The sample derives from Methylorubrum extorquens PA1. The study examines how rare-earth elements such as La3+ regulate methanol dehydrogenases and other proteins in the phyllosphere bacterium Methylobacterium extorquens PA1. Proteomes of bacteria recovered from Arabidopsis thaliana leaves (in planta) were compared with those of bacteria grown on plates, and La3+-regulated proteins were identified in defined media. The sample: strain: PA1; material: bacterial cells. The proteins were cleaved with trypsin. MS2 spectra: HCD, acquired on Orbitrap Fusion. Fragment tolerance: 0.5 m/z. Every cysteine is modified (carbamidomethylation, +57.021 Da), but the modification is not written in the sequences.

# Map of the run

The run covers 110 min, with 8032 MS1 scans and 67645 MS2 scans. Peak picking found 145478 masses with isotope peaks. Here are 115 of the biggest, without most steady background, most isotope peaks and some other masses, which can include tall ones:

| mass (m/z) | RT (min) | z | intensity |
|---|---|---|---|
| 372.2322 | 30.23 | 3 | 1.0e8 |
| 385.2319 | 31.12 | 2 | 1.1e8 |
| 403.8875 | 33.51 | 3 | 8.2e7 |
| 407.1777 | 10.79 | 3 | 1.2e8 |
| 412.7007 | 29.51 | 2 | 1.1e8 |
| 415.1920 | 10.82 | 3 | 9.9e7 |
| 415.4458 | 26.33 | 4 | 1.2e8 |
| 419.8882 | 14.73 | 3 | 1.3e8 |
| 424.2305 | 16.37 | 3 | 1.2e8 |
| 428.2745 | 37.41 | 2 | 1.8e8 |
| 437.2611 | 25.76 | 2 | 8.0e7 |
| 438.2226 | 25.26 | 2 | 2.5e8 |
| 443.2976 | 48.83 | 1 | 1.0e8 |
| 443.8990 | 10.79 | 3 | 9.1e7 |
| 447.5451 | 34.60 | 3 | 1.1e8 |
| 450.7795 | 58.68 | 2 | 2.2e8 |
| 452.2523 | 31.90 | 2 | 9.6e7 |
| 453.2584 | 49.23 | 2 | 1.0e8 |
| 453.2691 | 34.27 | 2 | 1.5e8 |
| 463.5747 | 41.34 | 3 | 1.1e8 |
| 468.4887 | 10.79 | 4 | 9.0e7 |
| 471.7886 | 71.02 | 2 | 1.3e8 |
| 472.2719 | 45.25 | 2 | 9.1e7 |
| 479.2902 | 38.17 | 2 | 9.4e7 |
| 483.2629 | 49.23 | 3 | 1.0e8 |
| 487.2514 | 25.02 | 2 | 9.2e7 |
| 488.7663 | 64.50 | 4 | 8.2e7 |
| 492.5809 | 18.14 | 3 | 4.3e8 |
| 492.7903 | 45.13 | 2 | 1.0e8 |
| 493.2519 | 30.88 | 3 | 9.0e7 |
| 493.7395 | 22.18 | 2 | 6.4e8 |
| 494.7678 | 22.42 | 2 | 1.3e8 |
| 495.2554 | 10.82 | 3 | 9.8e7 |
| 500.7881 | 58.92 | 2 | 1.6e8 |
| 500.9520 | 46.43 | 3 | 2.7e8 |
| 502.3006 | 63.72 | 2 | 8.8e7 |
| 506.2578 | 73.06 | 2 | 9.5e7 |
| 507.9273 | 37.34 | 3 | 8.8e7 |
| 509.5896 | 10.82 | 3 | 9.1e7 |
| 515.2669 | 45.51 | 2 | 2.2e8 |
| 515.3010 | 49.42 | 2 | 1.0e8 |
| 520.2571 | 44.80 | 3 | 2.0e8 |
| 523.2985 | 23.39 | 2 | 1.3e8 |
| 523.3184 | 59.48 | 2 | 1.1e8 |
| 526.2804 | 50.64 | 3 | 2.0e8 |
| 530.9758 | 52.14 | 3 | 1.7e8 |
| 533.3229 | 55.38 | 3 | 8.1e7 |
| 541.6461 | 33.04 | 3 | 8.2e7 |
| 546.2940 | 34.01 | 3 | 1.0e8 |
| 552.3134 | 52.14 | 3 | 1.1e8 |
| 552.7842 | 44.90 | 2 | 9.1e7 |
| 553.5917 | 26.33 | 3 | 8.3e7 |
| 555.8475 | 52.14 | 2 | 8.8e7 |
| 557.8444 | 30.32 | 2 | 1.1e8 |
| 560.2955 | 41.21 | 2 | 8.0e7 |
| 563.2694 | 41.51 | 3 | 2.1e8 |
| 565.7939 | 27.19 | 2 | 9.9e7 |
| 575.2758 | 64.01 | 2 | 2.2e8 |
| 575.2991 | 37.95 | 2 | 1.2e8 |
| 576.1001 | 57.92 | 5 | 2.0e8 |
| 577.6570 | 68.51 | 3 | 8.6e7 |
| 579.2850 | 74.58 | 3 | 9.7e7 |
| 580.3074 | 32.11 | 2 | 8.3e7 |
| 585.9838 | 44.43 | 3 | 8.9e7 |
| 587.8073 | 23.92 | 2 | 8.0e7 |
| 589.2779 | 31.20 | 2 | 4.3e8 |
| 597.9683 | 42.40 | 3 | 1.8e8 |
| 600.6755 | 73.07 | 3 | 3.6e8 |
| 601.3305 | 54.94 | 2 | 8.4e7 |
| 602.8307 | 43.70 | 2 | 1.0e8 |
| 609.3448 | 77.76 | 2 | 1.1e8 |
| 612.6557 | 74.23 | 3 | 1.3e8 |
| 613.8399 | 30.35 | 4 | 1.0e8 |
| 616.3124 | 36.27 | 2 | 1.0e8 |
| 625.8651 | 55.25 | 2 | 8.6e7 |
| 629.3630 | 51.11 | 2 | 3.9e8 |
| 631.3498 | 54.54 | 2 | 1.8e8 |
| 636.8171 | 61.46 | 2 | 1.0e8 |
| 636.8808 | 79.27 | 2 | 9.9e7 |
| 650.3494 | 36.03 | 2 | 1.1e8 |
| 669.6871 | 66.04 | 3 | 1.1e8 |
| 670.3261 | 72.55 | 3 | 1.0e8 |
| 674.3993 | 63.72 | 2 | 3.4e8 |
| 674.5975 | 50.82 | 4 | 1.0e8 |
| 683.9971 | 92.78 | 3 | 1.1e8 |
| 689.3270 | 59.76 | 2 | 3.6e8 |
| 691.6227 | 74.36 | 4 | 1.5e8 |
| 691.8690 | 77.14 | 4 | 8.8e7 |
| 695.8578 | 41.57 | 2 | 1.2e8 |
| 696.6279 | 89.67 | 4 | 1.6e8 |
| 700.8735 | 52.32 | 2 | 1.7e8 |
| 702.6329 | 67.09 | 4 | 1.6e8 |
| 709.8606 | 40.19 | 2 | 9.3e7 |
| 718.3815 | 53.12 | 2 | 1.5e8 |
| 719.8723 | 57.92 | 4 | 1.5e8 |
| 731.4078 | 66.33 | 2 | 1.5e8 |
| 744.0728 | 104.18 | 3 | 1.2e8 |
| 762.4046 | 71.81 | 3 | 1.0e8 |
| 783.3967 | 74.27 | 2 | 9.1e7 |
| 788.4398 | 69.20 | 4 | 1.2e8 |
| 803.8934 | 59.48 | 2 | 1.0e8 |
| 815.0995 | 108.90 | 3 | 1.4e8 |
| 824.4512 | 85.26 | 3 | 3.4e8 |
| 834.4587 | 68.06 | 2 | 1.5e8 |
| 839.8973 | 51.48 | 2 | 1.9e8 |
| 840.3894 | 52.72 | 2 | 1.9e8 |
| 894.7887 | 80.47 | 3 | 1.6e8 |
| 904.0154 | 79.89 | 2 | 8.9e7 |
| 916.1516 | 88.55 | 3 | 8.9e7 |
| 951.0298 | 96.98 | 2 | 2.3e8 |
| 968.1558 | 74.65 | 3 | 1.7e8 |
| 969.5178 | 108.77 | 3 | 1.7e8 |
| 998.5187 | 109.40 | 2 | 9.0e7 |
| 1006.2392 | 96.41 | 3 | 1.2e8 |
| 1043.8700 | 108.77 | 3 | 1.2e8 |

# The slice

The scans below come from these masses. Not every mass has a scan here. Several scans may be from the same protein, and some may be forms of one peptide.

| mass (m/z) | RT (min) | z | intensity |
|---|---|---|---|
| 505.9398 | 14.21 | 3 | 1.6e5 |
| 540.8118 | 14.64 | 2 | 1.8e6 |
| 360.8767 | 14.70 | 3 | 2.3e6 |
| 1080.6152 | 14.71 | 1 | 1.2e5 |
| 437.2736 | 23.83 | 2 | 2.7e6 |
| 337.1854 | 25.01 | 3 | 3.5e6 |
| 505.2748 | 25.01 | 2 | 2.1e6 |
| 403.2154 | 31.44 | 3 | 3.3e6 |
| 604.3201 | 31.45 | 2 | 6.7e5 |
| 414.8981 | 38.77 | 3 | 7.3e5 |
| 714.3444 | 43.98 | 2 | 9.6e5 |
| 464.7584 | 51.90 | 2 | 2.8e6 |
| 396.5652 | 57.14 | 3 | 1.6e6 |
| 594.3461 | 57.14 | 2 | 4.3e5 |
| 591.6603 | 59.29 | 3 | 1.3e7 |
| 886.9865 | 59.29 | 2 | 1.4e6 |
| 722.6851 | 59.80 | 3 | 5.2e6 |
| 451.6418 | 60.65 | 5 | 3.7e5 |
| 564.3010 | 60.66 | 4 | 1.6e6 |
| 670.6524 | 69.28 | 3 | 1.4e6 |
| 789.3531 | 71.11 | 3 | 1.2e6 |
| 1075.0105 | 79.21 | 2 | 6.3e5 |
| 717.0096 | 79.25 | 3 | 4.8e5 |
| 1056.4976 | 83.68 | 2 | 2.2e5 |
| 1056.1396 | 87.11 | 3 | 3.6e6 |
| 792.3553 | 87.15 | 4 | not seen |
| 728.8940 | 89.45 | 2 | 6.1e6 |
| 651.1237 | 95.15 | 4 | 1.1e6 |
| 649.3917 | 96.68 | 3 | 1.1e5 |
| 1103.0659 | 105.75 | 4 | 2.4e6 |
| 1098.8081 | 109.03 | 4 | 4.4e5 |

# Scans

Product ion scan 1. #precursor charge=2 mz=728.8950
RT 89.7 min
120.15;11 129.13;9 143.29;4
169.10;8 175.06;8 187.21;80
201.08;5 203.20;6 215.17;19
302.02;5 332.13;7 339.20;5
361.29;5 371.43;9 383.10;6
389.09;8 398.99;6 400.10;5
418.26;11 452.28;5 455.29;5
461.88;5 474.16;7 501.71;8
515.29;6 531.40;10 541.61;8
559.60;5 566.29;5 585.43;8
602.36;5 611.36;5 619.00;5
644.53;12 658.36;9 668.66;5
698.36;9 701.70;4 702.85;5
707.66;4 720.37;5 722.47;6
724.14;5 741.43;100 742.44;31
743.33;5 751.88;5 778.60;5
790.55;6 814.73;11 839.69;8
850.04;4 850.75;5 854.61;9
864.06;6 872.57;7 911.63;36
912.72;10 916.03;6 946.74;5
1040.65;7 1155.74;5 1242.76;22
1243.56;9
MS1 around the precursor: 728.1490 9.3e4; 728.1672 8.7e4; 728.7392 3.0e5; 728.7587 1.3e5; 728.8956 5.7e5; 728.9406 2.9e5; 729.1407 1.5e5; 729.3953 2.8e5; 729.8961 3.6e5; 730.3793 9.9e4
Peptide candidates:
1. TLSDEGLPLLGWR [99%]
Source protein: Glutamate synthase [NADPH] large chain (BK022_15095, A0A1S1P404, Methylorubrum extorquens)
Labelled peaks: 175.06: y1; 361.29: y2; 418.26: y3; 531.40: y4; 644.53: y5; 741.43: y6; 371.43: y6^2; 854.61: y7; 911.63: y8; 1040.65: y9; 1155.74: y10; 1242.76: y11; 215.17: b2; 585.43: b6-18; 698.36: b7-18; 187.21: a2; 742.44: y6+i; 912.72: y8+i

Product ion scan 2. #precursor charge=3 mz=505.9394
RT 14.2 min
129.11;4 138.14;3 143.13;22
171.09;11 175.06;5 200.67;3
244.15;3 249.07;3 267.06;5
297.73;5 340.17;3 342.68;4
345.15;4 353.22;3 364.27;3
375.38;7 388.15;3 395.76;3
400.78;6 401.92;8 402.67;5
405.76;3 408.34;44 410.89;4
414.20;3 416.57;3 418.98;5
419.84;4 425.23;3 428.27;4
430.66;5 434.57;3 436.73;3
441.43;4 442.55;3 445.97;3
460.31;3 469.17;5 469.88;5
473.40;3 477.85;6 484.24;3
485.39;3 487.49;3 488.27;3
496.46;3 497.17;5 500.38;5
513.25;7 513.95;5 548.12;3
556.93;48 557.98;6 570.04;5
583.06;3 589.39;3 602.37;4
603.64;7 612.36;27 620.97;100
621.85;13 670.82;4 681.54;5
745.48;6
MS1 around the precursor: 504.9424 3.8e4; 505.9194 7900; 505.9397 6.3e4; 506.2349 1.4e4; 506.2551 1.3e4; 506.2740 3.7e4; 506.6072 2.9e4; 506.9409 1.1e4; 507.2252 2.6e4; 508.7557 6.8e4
Peptide candidates: not identified

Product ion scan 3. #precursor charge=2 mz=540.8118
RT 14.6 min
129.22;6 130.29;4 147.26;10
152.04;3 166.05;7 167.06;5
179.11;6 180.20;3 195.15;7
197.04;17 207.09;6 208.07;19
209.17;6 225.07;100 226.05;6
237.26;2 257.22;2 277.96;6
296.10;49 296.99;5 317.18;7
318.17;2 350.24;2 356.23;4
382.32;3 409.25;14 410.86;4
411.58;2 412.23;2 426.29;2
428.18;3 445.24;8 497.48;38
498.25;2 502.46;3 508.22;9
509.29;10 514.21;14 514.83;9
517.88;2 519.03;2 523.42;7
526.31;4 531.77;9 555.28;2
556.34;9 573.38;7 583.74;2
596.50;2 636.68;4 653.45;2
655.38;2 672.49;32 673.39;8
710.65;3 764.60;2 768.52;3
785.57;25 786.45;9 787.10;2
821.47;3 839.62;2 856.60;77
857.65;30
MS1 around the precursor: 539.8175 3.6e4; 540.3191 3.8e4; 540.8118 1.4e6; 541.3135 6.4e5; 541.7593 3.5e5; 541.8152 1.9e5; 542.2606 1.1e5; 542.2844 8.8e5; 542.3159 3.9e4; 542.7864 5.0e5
Peptide candidates:
1. SHAIVQQGLK [99%]
Source protein: Glutamate synthase [NADPH] large chain (BK022_15095, A0A1S1P404, Methylorubrum extorquens)
Labelled peaks: 147.26: y1; 317.18: y3; 445.24: y4; 573.38: y5; 672.49: y6; 785.57: y7; 856.60: y8; 497.48: y9^2; 225.07: b2; 296.10: b3; 409.25: b4; 508.22: b5; 764.60: b7; 821.47: b8; 129.22: y1-18; 556.34: y5-17; 768.52: y7-17; 207.09: b2-18; 208.07: b2-17; 197.04: a2; 531.77: parent-18^2; 673.39: y6+i; 786.45: y7+i; 857.65: y8+i

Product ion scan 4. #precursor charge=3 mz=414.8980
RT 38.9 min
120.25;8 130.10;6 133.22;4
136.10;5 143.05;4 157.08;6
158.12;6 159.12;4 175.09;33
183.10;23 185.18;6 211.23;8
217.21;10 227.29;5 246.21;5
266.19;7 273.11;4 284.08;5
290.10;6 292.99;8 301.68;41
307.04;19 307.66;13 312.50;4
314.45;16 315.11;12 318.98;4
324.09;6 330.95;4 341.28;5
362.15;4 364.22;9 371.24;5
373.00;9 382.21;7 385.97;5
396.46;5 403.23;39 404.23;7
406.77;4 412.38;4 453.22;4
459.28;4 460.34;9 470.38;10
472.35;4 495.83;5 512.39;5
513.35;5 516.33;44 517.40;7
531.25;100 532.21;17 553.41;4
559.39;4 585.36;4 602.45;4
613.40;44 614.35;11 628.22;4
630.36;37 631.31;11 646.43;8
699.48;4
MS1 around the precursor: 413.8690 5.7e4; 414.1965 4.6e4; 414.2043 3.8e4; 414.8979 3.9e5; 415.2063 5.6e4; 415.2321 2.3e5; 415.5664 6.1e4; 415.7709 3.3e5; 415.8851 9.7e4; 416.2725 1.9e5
Peptide candidates:
1. ASRTDVPLLDR [99%]
Source protein: Glutamate synthase [NADPH] large chain (BK022_15095, A0A1S1P404, Methylorubrum extorquens)
Labelled peaks: 175.09: y1; 290.10: y2; 403.23: y3; 516.33: y4; 613.40: y5; 307.66: y5^2; 315.11: b3; 531.25: b5; 630.36: b6; 364.22: b7^2; 157.08: y1-18; 273.11: y2-17; 404.23: y3+i; 517.40: y4+i; 532.21: b5+i; 614.35: y5+i; 631.31: b6+i

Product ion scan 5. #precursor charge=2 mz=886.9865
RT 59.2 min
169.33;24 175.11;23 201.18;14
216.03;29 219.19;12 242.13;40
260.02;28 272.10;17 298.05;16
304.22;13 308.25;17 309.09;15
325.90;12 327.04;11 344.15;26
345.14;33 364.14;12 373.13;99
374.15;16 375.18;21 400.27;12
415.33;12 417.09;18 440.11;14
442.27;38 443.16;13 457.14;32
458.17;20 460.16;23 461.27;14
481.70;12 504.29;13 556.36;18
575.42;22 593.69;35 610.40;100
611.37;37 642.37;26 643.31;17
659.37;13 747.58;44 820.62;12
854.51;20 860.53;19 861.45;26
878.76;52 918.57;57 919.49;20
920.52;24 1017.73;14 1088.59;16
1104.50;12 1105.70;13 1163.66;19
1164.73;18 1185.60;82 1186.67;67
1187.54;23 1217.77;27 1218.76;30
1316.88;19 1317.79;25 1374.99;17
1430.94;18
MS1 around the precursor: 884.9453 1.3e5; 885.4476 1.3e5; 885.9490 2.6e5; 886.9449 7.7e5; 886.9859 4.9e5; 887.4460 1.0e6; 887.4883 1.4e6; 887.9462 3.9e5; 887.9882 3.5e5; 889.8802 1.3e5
Peptide candidates:
1. NTQIVLEDLHPIQPR [99%]
Source protein: Glutamate synthase [NADPH] large chain (BK022_15095, A0A1S1P404, Methylorubrum extorquens)
Labelled peaks: 175.11: y1; 272.10: y2; 400.27: y3; 610.40: y5; 747.58: y6; 860.53: y7; 1104.50: y9; 1217.77: y10; 1316.88: y11; 216.03: b2; 344.15: b3; 457.14: b4; 556.36: b5; 1163.66: b10; 440.11: b4-17; 611.37: y5+i; 1164.73: b10+i

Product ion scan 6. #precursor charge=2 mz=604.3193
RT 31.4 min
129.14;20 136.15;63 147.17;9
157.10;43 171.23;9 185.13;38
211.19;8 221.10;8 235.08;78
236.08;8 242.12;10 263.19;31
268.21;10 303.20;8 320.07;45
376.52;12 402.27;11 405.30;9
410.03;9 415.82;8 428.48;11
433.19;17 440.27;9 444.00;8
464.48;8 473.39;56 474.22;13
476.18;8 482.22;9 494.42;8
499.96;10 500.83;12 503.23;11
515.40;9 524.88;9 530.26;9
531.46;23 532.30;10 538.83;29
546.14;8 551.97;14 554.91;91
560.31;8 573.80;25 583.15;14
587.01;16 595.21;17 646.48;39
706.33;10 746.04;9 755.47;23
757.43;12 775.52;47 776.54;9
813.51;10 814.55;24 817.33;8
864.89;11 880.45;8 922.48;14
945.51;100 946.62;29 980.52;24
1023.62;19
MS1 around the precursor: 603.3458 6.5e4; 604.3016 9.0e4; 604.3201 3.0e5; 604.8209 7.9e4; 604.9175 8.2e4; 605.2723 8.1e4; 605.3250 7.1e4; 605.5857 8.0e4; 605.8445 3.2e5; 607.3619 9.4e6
Peptide candidates:
1. VYGLEDERVK [99%]
Source protein: Glutamate synthase [NADPH] large chain (BK022_15095, A0A1S1P404, Methylorubrum extorquens)
Labelled peaks: 147.17: y1; 402.27: y3; 531.46: y4; 646.48: y5; 775.52: y6; 945.51: y8; 473.39: y8^2; 554.91: y9^2; 263.19: b2; 320.07: b3; 433.19: b4; 129.14: y1-18; 757.43: y6-18; 303.20: b3-17; 235.08: a2; 405.30: a4; 595.21: parent-18^2; 136.15: immonium Y; 532.30: y4+i; 776.54: y6+i; 946.62: y8+i

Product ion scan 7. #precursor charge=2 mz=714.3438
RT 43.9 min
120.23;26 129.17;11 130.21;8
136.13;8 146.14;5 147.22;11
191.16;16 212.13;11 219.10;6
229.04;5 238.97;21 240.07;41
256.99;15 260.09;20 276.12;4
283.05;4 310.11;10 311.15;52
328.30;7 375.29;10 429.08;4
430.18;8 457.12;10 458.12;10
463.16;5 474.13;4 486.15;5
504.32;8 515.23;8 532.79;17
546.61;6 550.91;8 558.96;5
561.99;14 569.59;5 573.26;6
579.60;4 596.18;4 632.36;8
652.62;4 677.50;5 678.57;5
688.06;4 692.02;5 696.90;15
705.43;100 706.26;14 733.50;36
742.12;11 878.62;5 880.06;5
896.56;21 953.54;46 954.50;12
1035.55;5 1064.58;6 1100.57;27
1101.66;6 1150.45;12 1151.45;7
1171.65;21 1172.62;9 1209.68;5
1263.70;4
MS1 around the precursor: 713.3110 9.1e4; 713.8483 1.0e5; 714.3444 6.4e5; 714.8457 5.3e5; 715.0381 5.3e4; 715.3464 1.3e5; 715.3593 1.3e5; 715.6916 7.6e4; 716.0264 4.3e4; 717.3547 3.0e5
Peptide candidates:
1. QQAFGYTQEDLK [99%]
Source protein: Glutamate synthase [NADPH] large chain (BK022_15095, A0A1S1P404, Methylorubrum extorquens)
Labelled peaks: 147.22: y1; 375.29: y3; 632.36: y5; 733.50: y6; 896.56: y7; 953.54: y8; 1100.57: y9; 550.91: y9^2; 1171.65: y10; 328.30: b3; 129.17: y1-18; 878.62: y7-18; 240.07: b2-17; 310.11: b3-18; 311.15: b3-17; 515.23: b5-17; 677.50: b6-18; 1035.55: b9-18; 1150.45: b10-18; 1263.70: b11-18; 705.43: parent-18^2; 120.23: immonium F; 136.13: immonium Y; 954.50: y8+i; 1101.66: y9+i; 1172.62: y10+i

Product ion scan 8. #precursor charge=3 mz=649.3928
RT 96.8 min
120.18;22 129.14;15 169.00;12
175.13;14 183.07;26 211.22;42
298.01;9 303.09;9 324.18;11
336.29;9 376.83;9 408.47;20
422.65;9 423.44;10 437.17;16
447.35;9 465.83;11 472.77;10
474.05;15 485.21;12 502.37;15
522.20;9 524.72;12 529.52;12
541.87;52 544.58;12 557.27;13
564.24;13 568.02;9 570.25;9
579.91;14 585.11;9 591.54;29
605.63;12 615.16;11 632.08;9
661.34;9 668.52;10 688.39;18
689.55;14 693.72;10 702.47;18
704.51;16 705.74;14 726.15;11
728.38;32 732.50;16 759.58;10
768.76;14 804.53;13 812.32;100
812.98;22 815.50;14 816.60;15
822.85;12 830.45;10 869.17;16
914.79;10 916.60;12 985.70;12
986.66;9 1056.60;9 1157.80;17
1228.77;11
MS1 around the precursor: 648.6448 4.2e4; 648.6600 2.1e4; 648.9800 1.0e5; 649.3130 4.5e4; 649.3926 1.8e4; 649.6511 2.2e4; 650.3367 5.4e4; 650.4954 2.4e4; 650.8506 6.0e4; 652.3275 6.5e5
Peptide candidates:
1. IPIPALLATAAVHNYLIR [99%]
Source protein: Glutamate synthase [NADPH] large chain (BK022_15095, A0A1S1P404, Methylorubrum extorquens)
Labelled peaks: 175.13: y1; 564.24: y4; 815.50: y6; 408.47: y6^2; 985.70: y8; 1056.60: y9; 1157.80: y10; 1228.77: y11; 615.16: y11^2; 728.38: y13^2; 812.32: y15^2; 541.87: y15^3; 211.22: b2; 324.18: b3; 830.45: b16^2; 661.34: y5-17; 986.66: y8+i

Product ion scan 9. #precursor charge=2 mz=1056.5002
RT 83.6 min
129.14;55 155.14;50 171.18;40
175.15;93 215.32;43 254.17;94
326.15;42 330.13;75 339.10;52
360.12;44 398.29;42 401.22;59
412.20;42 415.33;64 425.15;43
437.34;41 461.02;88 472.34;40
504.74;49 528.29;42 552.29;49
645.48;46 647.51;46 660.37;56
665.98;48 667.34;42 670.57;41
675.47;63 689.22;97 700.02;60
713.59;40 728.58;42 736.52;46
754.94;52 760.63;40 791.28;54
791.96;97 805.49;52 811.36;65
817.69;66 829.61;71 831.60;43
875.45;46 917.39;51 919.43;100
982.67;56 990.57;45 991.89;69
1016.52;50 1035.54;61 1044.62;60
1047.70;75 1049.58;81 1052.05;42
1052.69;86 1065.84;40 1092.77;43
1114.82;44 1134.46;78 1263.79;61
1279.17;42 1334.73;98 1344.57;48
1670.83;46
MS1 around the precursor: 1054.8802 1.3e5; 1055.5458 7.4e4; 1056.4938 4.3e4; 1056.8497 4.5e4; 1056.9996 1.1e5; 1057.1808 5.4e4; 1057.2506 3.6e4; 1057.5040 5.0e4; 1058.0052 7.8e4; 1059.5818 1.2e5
Peptide candidates:
1. TLDITYAAESGAGAMEGALDR [99%]
Source protein: Glutamate synthase [NADPH] large chain (BK022_15095, A0A1S1P404, Methylorubrum extorquens)
Labelled peaks: 175.15: y1; 660.37: y6; 791.28: y7; 919.43: y9; 990.57: y10; 1134.46: y12; 1263.79: y13; 1334.73: y14; 215.32: b2; 330.13: b3

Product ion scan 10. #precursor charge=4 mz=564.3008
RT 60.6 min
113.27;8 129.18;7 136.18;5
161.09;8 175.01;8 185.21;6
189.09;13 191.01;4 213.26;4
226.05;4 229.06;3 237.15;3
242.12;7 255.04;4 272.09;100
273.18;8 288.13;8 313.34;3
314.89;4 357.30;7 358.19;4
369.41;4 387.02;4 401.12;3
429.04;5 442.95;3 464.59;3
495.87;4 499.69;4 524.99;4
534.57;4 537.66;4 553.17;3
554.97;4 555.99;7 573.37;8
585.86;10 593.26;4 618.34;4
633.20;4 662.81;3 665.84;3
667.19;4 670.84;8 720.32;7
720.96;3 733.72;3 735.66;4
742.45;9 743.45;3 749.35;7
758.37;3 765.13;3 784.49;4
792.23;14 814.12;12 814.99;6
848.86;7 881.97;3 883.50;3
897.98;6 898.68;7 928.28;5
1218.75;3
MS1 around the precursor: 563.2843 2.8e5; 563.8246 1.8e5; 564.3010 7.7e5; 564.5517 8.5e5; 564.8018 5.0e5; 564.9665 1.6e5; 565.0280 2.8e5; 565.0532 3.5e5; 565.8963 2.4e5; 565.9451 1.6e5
Peptide candidates:
1. GMVLVHQLGHYYLDLKDPR [99%]
Source protein: Glutamate synthase [NADPH] large chain (BK022_15095, A0A1S1P404, Methylorubrum extorquens)
Labelled peaks: 175.01: y1; 272.09: y2; 387.02: y3; 585.86: y14^3; 189.09: b2; 288.13: b3; 401.12: b4; 618.34: b11^2; 814.12: b14^2; 161.09: a2; 136.18: immonium Y

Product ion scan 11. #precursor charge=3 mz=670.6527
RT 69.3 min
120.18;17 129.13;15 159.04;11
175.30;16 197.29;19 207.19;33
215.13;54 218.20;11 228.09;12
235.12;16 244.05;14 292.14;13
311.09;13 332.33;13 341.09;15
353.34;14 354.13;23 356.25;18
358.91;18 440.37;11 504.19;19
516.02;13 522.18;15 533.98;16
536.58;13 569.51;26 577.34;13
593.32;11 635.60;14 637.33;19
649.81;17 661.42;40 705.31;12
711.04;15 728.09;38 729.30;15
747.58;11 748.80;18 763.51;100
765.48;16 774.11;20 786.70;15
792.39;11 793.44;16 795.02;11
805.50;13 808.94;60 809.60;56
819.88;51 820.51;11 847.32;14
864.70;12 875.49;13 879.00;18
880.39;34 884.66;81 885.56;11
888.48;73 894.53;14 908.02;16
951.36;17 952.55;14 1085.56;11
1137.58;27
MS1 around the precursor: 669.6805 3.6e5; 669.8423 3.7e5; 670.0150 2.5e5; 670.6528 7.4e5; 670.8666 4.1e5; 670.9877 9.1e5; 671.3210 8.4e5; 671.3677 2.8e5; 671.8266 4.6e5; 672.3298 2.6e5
Peptide candidates:
1. QVFIGCPASVADQDAFER [99%]
Source protein: Glutamate synthase [NADPH] large chain (BK022_15095, A0A1S1P404, Methylorubrum extorquens)
Labelled peaks: 175.30: y1; 522.18: y4; 637.33: y5; 765.48: y6; 880.39: y7; 951.36: y8; 1137.58: y10; 569.51: y10^2; 228.09: b2; 705.31: b6; 504.19: y4-18; 809.60: y15-18^2; 120.18: immonium F

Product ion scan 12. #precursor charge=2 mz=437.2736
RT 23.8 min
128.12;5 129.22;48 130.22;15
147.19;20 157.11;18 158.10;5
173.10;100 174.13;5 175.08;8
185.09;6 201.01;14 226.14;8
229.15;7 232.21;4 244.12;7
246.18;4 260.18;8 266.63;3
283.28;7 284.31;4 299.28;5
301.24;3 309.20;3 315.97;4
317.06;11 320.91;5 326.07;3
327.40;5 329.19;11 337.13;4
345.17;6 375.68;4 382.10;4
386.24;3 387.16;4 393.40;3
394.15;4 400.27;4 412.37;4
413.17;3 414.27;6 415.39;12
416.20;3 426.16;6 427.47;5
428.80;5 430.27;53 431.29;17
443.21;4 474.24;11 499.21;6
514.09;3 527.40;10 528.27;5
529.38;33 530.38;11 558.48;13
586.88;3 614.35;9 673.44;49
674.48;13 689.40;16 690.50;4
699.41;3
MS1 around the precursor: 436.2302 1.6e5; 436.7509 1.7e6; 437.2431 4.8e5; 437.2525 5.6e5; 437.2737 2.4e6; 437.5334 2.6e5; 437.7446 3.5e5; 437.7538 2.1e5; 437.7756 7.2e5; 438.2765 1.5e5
Peptide candidates:
1. SIDKGLLK [99%]
Source protein: Glutamate synthase [NADPH] large chain (BK022_15095, A0A1S1P404, Methylorubrum extorquens)
Labelled peaks: 147.19: y1; 260.18: y2; 430.27: y4; 558.48: y5; 673.44: y6; 201.01: b2; 614.35: b6; 129.22: y1-18; 426.16: b4-18; 173.10: a2; 431.29: y4+i; 674.48: y6+i

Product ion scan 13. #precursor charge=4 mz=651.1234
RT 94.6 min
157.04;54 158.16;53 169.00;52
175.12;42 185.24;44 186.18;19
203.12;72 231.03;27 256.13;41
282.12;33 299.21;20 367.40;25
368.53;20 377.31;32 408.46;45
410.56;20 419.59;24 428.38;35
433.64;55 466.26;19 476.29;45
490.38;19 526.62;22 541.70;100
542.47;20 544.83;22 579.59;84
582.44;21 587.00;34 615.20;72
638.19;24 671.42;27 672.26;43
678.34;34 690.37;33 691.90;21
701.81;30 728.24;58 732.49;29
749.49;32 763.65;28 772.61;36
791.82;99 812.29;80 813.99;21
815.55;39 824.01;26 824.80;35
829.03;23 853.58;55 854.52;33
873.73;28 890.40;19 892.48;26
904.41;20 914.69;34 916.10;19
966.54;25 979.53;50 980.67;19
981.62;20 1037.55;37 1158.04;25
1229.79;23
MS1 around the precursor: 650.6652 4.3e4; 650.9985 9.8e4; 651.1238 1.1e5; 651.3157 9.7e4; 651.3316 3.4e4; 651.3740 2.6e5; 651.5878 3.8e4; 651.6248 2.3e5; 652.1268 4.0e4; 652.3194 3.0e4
Compared with scan 8, this peptide measures about 655.31 Da heavier. The peaks in common include that scan's y1, y6, y6^2, y13^2, y15^2 and y15^3. Shifted by that mass: scan 8's b3 to 979.53 (b9 here).
Peptide candidates:
1. MVGPDRIPIPALLATAAVHNYLIR [99%]
Source protein: Glutamate synthase [NADPH] large chain (BK022_15095, A0A1S1P404, Methylorubrum extorquens)
Labelled peaks: 175.12: y1; 678.34: y5; 815.55: y6; 408.46: y6^2; 914.69: y7; 671.42: y12^2; 728.24: y13^2; 763.65: y14^2; 812.29: y15^2; 541.70: y15^3; 701.81: y19^3; 231.03: b2; 433.64: b8^2; 979.53: b9; 490.38: b9^2; 157.04: y1-18; 638.19: b6-18; 203.12: a2; 579.59: y16^3 or y10^2; 1158.04: y21^2 or b22^2; 980.67: b9+i

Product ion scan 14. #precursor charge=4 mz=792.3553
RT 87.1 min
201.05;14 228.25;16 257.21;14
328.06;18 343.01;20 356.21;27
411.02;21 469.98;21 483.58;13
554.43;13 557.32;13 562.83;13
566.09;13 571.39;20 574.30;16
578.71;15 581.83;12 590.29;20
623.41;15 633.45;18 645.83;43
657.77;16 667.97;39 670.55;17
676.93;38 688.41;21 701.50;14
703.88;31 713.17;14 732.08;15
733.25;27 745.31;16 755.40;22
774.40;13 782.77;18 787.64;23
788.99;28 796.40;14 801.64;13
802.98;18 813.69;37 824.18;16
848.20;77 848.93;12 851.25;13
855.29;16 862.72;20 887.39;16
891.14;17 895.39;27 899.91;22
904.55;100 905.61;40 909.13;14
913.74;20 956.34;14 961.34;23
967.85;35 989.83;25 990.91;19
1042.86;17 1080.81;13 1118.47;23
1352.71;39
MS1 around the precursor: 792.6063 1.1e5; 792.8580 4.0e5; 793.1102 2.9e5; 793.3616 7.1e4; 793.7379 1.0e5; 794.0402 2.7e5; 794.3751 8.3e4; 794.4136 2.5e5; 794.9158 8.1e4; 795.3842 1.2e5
Peptide candidates:
1. GAVGADPTMGDGCGILTQIPHGFFSEECSR [90%]
Source protein: Glutamate synthase [NADPH] large chain (BK022_15095, A0A1S1P404, Methylorubrum extorquens)
Labelled peaks: 1118.47: y9; 1352.71: y11; 676.93: y11^2; 848.20: y14^2; 904.55: y15^2; 989.83: y17^2; 228.25: b3; 356.21: b5; 787.64: b17^2; 851.25: b18^2; 956.34: b20^2; 257.21: a4

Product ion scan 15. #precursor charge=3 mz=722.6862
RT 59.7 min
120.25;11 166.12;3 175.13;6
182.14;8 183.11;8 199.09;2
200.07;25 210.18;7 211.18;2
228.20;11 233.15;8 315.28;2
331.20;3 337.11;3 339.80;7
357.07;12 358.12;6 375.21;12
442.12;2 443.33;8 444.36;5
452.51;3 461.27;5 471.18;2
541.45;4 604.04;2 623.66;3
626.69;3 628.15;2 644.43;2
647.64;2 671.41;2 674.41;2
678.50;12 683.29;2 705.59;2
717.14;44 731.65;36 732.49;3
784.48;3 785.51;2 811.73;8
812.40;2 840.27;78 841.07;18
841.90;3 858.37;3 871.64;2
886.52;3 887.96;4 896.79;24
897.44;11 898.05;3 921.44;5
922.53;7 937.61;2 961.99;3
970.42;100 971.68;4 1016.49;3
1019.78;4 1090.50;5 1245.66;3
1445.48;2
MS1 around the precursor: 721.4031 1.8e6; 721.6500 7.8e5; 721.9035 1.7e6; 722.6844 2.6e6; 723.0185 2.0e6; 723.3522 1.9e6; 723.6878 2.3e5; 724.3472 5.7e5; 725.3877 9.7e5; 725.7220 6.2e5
Relative to scan 11, the neutral mass is about 156.10 Da heavier. The peaks in common include scan 11's b2 and y1. Moved by the same mass: that scan's y6 to 921.44 (y7 here).
Peptide candidates:
1. QVFIGCPASVADQDAFERR [99%]
Source protein: Glutamate synthase [NADPH] large chain (BK022_15095, A0A1S1P404, Methylorubrum extorquens)
Labelled peaks: 175.13: y1; 331.20: y2; 166.12: y2^2; 339.80: y5^2; 921.44: y7; 461.27: y7^2; 604.04: y10^2; 731.65: y13^2; 840.27: y15^2; 896.79: y16^2; 970.42: y17^2; 228.20: b2; 375.21: b3; 1245.66: b12; 443.33: y3-17; 1090.50: y9-17; 210.18: b2-18; 357.07: b3-18; 784.48: b7-18; 200.07: a2; 678.50: y5 or b13-18^2; 120.25: immonium F; 785.51: b7-18+i

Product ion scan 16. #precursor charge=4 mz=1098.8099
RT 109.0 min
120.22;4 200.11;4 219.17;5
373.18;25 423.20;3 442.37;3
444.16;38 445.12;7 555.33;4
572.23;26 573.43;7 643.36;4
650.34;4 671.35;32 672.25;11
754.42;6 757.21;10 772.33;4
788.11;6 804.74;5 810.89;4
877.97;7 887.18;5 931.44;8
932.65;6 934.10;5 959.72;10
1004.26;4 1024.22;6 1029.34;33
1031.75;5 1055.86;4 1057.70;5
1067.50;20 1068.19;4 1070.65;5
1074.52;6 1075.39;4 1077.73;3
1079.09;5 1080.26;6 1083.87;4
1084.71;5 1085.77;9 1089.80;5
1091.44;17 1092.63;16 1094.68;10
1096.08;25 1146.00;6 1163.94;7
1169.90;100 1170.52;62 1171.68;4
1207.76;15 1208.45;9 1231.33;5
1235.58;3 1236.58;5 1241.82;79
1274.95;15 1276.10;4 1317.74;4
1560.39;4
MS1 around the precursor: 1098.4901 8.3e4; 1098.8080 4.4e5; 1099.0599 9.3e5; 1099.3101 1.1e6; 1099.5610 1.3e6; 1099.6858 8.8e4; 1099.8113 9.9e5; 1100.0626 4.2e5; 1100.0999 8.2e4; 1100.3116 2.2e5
Peptide candidates:
1. (-17.03)-QNFAQVTNPPIDPIREEAVMSLVSFIGPRPNLLDMEGASR [90%]
Source protein: Glutamate synthase [NADPH] large chain (BK022_15095, A0A1S1P404, Methylorubrum extorquens)
Labelled peaks: 650.34: y6; 757.21: y14^2; 887.18: y16^2; 1080.26: y20^2; 1029.34: y28^3; 1067.50: y29^3; 1169.90: y32^3; 1207.76: y33^3; 373.18: b3; 444.16: b4; 572.23: b5; 671.35: b6; 772.33: b7; 754.42: b7-18; 1208.45: b22-18^2; 643.36: a6; 1094.68: parent-18^4; 120.22: immonium F; 445.12: b4+i; 573.43: b5+i; 672.25: b6+i

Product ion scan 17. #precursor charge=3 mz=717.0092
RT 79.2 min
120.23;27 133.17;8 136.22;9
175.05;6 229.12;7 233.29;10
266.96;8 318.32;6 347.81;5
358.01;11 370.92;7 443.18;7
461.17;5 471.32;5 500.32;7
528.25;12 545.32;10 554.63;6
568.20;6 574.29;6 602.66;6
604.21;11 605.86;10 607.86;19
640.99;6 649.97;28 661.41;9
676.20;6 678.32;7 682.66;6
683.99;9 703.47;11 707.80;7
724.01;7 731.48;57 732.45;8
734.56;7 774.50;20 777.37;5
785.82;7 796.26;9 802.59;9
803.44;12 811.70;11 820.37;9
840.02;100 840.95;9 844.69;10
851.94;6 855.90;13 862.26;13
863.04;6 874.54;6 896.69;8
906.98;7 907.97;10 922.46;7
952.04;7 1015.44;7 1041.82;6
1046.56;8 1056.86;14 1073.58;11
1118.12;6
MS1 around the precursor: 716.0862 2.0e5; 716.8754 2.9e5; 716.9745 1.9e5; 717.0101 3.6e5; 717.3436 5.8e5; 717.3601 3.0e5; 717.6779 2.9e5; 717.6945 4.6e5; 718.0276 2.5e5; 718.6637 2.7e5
Against scan 15, the neutral mass is about 17.03 Da lighter. The peaks in common include scan 15's y1, y10^2, y13^2, y15^2 and y16^2. Shifted by that mass: scan 15's b3 to 358.01.
Peptide candidates:
1. (-17.03)-QVFIGCPASVADQDAFERR [99%]
Source protein: Glutamate synthase [NADPH] large chain (BK022_15095, A0A1S1P404, Methylorubrum extorquens)
Labelled peaks: 175.05: y1; 678.32: y5; 604.21: y10^2; 731.48: y13^2; 811.70: y14^2; 840.02: y15^2; 896.69: y16^2; 358.01: b3; 471.32: b4; 528.25: b5; 661.41: y5-17; 545.32: y9-18^2; 802.59: y14-18^2; 605.86: b12-18^2; 500.32: a5; 120.23: immonium F

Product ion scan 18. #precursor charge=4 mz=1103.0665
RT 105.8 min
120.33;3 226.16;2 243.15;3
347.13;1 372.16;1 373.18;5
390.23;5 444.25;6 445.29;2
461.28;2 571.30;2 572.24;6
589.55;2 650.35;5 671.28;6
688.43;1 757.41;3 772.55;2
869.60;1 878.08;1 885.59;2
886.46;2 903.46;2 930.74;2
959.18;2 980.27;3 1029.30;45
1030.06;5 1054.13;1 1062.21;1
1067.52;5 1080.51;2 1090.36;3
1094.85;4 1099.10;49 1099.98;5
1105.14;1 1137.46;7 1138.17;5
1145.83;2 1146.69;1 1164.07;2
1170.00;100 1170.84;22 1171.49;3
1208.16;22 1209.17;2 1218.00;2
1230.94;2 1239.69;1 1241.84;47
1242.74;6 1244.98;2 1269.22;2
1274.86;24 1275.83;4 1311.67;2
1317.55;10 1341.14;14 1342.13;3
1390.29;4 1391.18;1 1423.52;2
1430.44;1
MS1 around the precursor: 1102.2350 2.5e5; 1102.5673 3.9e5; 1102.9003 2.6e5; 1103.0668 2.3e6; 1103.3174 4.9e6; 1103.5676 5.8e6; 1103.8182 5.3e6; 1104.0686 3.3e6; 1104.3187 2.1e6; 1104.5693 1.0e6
Relative to scan 16, the neutral mass is about 17.03 Da heavier. Recurring here: that scan's y6, y28^3 and y29^3. Moved by the same mass: scan 16's b4 to 461.28.
Peptide candidates:
1. QNFAQVTNPPIDPIREEAVMSLVSFIGPRPNLLDMEGASR [98%]
Source protein: Glutamate synthase [NADPH] large chain (BK022_15095, A0A1S1P404, Methylorubrum extorquens)
Labelled peaks: 650.35: y6; 980.27: y18^2; 1145.83: y21^2; 1029.30: y28^3; 1067.52: y29^3; 243.15: b2; 461.28: b4; 444.25: b4-17; 572.24: b5-17; 671.28: b6-17; 772.55: b7-17; 1170.00: b21^2 or y32^3; 1341.14: y37^3 or b36^3; 120.33: immonium F; 445.29: b4-17+i

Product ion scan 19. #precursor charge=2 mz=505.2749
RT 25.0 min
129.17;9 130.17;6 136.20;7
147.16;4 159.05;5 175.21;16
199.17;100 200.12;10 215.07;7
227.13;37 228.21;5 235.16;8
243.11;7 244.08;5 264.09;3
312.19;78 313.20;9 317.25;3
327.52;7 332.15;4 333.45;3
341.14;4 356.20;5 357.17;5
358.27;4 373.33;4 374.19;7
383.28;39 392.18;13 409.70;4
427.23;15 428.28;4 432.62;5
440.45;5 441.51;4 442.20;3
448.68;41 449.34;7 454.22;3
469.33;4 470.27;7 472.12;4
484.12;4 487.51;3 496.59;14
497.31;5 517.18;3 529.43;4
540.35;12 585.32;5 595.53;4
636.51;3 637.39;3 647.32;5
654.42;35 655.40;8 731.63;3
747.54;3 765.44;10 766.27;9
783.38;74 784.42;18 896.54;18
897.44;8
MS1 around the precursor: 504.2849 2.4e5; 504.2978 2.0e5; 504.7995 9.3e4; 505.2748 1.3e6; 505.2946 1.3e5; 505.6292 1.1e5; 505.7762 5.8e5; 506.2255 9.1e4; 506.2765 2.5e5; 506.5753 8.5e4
Peptide candidates:
1. ILENIDHR [99%]
Source protein: Glutamate synthase [NADPH] large chain (BK022_15095, A0A1S1P404, Methylorubrum extorquens)
Labelled peaks: 175.21: y1; 312.19: y2; 427.23: y3; 540.35: y4; 654.42: y5; 783.38: y6; 392.18: y6^2; 896.54: y7; 448.68: y7^2; 227.13: b2; 356.20: b3; 470.27: b4; 765.44: y6-18; 383.28: y6-18^2; 199.17: a2; 496.59: parent-18^2; 428.28: y3+i; 655.40: y5+i; 784.42: y6+i; 897.44: y7+i

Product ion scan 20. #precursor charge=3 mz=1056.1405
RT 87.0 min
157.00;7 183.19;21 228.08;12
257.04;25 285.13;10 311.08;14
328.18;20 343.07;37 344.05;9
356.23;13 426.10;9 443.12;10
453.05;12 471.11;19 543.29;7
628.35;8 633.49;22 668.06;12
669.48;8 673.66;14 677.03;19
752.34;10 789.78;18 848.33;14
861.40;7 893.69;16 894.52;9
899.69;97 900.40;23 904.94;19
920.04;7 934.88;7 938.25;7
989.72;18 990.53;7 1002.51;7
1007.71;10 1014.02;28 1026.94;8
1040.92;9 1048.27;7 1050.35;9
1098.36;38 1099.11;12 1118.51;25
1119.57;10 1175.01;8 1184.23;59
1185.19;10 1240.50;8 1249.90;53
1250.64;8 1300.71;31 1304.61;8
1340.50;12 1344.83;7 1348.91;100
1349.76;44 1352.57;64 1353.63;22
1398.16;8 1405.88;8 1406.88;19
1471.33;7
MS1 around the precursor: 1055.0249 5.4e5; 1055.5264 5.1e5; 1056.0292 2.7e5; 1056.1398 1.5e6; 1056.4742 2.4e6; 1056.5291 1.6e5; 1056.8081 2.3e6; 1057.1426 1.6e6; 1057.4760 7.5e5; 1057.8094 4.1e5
The same neutral mass as scan 14, at another charge and at about the same time. The peaks in common include that scan's b3, b5, y9, y11, y11^2 and y17^2.
Peptide candidates:
1. GAVGADPTMGDGCGILTQIPHGFFSEECSR [90%]
Source protein: Glutamate synthase [NADPH] large chain (BK022_15095, A0A1S1P404, Methylorubrum extorquens)
Labelled peaks: 1118.51: y9; 628.35: y10^2; 1352.57: y11; 677.03: y11^2; 989.72: y17^2; 1098.36: y19^2; 1184.23: y21^2; 789.78: y21^3; 1249.90: y22^2; 1348.91: y24^2; 899.69: y24^3; 228.08: b3; 285.13: b4; 356.23: b5; 471.11: b6; 669.48: b8; 157.00: y1-18; 1175.01: y21-18^2; 1240.50: y22-18^2; 328.18: a5; 1050.35: parent-18^3; 1119.57: y9+i; 1353.63: y11+i

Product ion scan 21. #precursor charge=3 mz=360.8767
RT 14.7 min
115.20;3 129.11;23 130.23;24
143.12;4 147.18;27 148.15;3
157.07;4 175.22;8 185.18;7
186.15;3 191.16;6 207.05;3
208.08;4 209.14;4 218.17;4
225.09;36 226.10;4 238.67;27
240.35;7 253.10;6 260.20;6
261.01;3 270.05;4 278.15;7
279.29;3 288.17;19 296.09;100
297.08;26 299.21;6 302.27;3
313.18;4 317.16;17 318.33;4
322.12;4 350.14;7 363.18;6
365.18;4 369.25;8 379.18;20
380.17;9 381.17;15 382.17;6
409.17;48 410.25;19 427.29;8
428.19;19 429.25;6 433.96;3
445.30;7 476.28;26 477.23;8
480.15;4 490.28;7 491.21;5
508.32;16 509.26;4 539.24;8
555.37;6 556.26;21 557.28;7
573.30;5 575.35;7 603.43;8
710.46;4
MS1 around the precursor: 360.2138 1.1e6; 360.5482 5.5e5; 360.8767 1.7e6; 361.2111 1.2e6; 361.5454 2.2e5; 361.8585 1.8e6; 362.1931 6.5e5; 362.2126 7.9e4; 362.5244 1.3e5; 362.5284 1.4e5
The same neutral mass as scan 3, in a different charge state and at about the same time. The peaks in common include that scan's b2, b3, b4, b5, y1, y3, y4 and y5.
Peptide candidates:
1. SHAIVQQGLK [99%]
Source protein: Glutamate synthase [NADPH] large chain (BK022_15095, A0A1S1P404, Methylorubrum extorquens)
Labelled peaks: 147.18: y1; 260.20: y2; 317.16: y3; 445.30: y4; 573.30: y5; 225.09: b2; 296.09: b3; 409.17: b4; 508.32: b5; 129.11: y1-18; 299.21: y3-18; 427.29: y4-18; 428.19: y4-17; 556.26: y5-17; 207.05: b2-18; 490.28: b5-18; 381.17: a4; 410.25: b4+i; 429.25: y4-17+i; 509.26: b5+i; 557.28: y5-17+i

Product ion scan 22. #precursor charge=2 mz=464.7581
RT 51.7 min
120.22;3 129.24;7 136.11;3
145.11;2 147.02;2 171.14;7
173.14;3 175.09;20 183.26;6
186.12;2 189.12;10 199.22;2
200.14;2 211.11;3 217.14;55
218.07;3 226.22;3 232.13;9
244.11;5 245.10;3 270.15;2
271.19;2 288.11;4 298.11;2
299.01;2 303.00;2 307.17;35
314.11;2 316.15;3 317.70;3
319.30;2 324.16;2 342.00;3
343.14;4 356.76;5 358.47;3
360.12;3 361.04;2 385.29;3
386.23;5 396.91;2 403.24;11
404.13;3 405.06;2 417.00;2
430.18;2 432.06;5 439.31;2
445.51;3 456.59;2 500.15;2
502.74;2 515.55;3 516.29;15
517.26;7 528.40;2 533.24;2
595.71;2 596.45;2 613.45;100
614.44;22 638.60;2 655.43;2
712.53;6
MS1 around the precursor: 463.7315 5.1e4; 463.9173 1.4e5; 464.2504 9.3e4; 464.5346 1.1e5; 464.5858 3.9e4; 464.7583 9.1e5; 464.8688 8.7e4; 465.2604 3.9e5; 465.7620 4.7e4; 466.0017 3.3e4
Compared with scan 4, the neutral mass is about 314.17 Da lighter. The peaks in common include that scan's y1, y3, y4, y5 and y5^2. Shifted by that mass: that scan's b5 to 217.14 (b2 here), b6 to 316.15 (b3 here).
Peptide candidates:
1. TDVPLLDR [98%]
Source protein: Glutamate synthase [NADPH] large chain (BK022_15095, A0A1S1P404, Methylorubrum extorquens)
Labelled peaks: 175.09: y1; 403.24: y3; 516.29: y4; 613.45: y5; 307.17: y5^2; 712.53: y6; 217.14: b2; 316.15: b3; 386.23: y3-17; 596.45: y5-17; 199.22: b2-18; 189.12: a2; 288.11: a3; 404.13: y3+i; 614.44: y5+i

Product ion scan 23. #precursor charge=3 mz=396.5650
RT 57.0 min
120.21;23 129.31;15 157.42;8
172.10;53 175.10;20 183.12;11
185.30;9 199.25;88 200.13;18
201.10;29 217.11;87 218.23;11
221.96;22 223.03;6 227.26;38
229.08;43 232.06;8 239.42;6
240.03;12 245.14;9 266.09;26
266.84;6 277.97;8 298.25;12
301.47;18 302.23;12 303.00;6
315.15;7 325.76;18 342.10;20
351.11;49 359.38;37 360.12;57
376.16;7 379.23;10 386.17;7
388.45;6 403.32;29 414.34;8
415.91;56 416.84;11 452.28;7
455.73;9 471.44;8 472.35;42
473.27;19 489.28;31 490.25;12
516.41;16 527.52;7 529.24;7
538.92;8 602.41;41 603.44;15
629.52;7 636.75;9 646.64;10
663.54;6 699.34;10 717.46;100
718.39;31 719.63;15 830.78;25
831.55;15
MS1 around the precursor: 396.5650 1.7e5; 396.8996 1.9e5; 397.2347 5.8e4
Peptide candidates:
1. MLLIDLEKGR [99%]
Source protein: Glutamate synthase [NADPH] large chain (BK022_15095, A0A1S1P404, Methylorubrum extorquens)
Labelled peaks: 175.10: y1; 232.06: y2; 360.12: y3; 489.28: y4; 602.41: y5; 717.46: y6; 359.38: y6^2; 240.03: y6^3; 415.91: y7^2; 472.35: y8^2; 245.14: b2; 699.34: b6; 217.11: a2; 490.25: y4+i; 603.44: y5+i; 718.39: y6+i

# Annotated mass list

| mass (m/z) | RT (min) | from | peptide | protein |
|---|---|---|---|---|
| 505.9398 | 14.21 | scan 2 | unassigned | - |
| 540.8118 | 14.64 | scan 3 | SHAIVQQGLK | Glutamate synthase [NADPH] large chain (A0A1S1P404) |
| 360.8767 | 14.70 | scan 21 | SHAIVQQGLK | Glutamate synthase [NADPH] large chain (A0A1S1P404) |
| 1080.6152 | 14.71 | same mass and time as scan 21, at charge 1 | SHAIVQQGLK | Glutamate synthase [NADPH] large chain (A0A1S1P404) |
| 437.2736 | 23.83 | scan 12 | SIDKGLLK | Glutamate synthase [NADPH] large chain (A0A1S1P404) |
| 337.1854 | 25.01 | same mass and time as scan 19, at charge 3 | ILENIDHR | Glutamate synthase [NADPH] large chain (A0A1S1P404) |
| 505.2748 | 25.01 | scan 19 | ILENIDHR | Glutamate synthase [NADPH] large chain (A0A1S1P404) |
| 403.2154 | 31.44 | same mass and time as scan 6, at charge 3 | VYGLEDERVK | Glutamate synthase [NADPH] large chain (A0A1S1P404) |
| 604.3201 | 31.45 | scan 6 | VYGLEDERVK | Glutamate synthase [NADPH] large chain (A0A1S1P404) |
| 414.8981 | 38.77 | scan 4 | ASRTDVPLLDR | Glutamate synthase [NADPH] large chain (A0A1S1P404) |
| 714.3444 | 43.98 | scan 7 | QQAFGYTQEDLK | Glutamate synthase [NADPH] large chain (A0A1S1P404) |
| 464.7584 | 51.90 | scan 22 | TDVPLLDR | Glutamate synthase [NADPH] large chain (A0A1S1P404) |
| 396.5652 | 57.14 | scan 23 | MLLIDLEKGR | Glutamate synthase [NADPH] large chain (A0A1S1P404) |
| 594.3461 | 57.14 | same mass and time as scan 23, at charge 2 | MLLIDLEKGR | Glutamate synthase [NADPH] large chain (A0A1S1P404) |
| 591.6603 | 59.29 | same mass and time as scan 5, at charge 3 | NTQIVLEDLHPIQPR | Glutamate synthase [NADPH] large chain (A0A1S1P404) |
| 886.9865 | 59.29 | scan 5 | NTQIVLEDLHPIQPR | Glutamate synthase [NADPH] large chain (A0A1S1P404) |
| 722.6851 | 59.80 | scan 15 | QVFIGCPASVADQDAFERR | Glutamate synthase [NADPH] large chain (A0A1S1P404) |
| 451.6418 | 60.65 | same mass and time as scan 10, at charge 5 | GMVLVHQLGHYYLDLKDPR | Glutamate synthase [NADPH] large chain (A0A1S1P404) |
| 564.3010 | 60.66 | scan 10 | GMVLVHQLGHYYLDLKDPR | Glutamate synthase [NADPH] large chain (A0A1S1P404) |
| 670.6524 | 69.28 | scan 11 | QVFIGCPASVADQDAFER | Glutamate synthase [NADPH] large chain (A0A1S1P404) |
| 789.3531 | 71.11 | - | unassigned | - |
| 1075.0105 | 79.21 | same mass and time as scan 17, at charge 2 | (-17.03)-QVFIGCPASVADQDAFERR | Glutamate synthase [NADPH] large chain (A0A1S1P404) |
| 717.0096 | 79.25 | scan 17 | (-17.03)-QVFIGCPASVADQDAFERR | Glutamate synthase [NADPH] large chain (A0A1S1P404) |
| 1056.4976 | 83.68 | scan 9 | TLDITYAAESGAGAMEGALDR | Glutamate synthase [NADPH] large chain (A0A1S1P404) |
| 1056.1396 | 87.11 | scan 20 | GAVGADPTMGDGCGILTQIPHGFFSEECSR | Glutamate synthase [NADPH] large chain (A0A1S1P404) |
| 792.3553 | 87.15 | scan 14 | GAVGADPTMGDGCGILTQIPHGFFSEECSR | Glutamate synthase [NADPH] large chain (A0A1S1P404) |
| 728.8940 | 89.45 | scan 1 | TLSDEGLPLLGWR | Glutamate synthase [NADPH] large chain (A0A1S1P404) |
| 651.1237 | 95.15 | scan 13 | MVGPDRIPIPALLATAAVHNYLIR | Glutamate synthase [NADPH] large chain (A0A1S1P404) |
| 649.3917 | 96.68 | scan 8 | IPIPALLATAAVHNYLIR | Glutamate synthase [NADPH] large chain (A0A1S1P404) |
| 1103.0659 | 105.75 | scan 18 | QNFAQVTNPPIDPIREEAVMSLVSFIGPRPNLLDMEGASR | Glutamate synthase [NADPH] large chain (A0A1S1P404) |
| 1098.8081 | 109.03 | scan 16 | (-17.03)-QNFAQVTNPPIDPIREEAVMSLVSFIGPRPNLLDMEGASR | Glutamate synthase [NADPH] large chain (A0A1S1P404) |

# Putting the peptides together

- Scans 1, 3, 4, 5, 6, 7, 8, 9, 10, 11, 12, 13, 14, 15, 16, 17, 18, 19, 20, 21, 22 and 23: 18 peptides of Glutamate synthase [NADPH] large chain (BK022_15095, A0A1S1P404, Methylorubrum extorquens). These scans cover residues 64-111, 146-158, 180-198, 210-219, 235-253, 444-453, 476-513, 552-591, 624-644, 666-689 and 754-761 of its 1572 residues.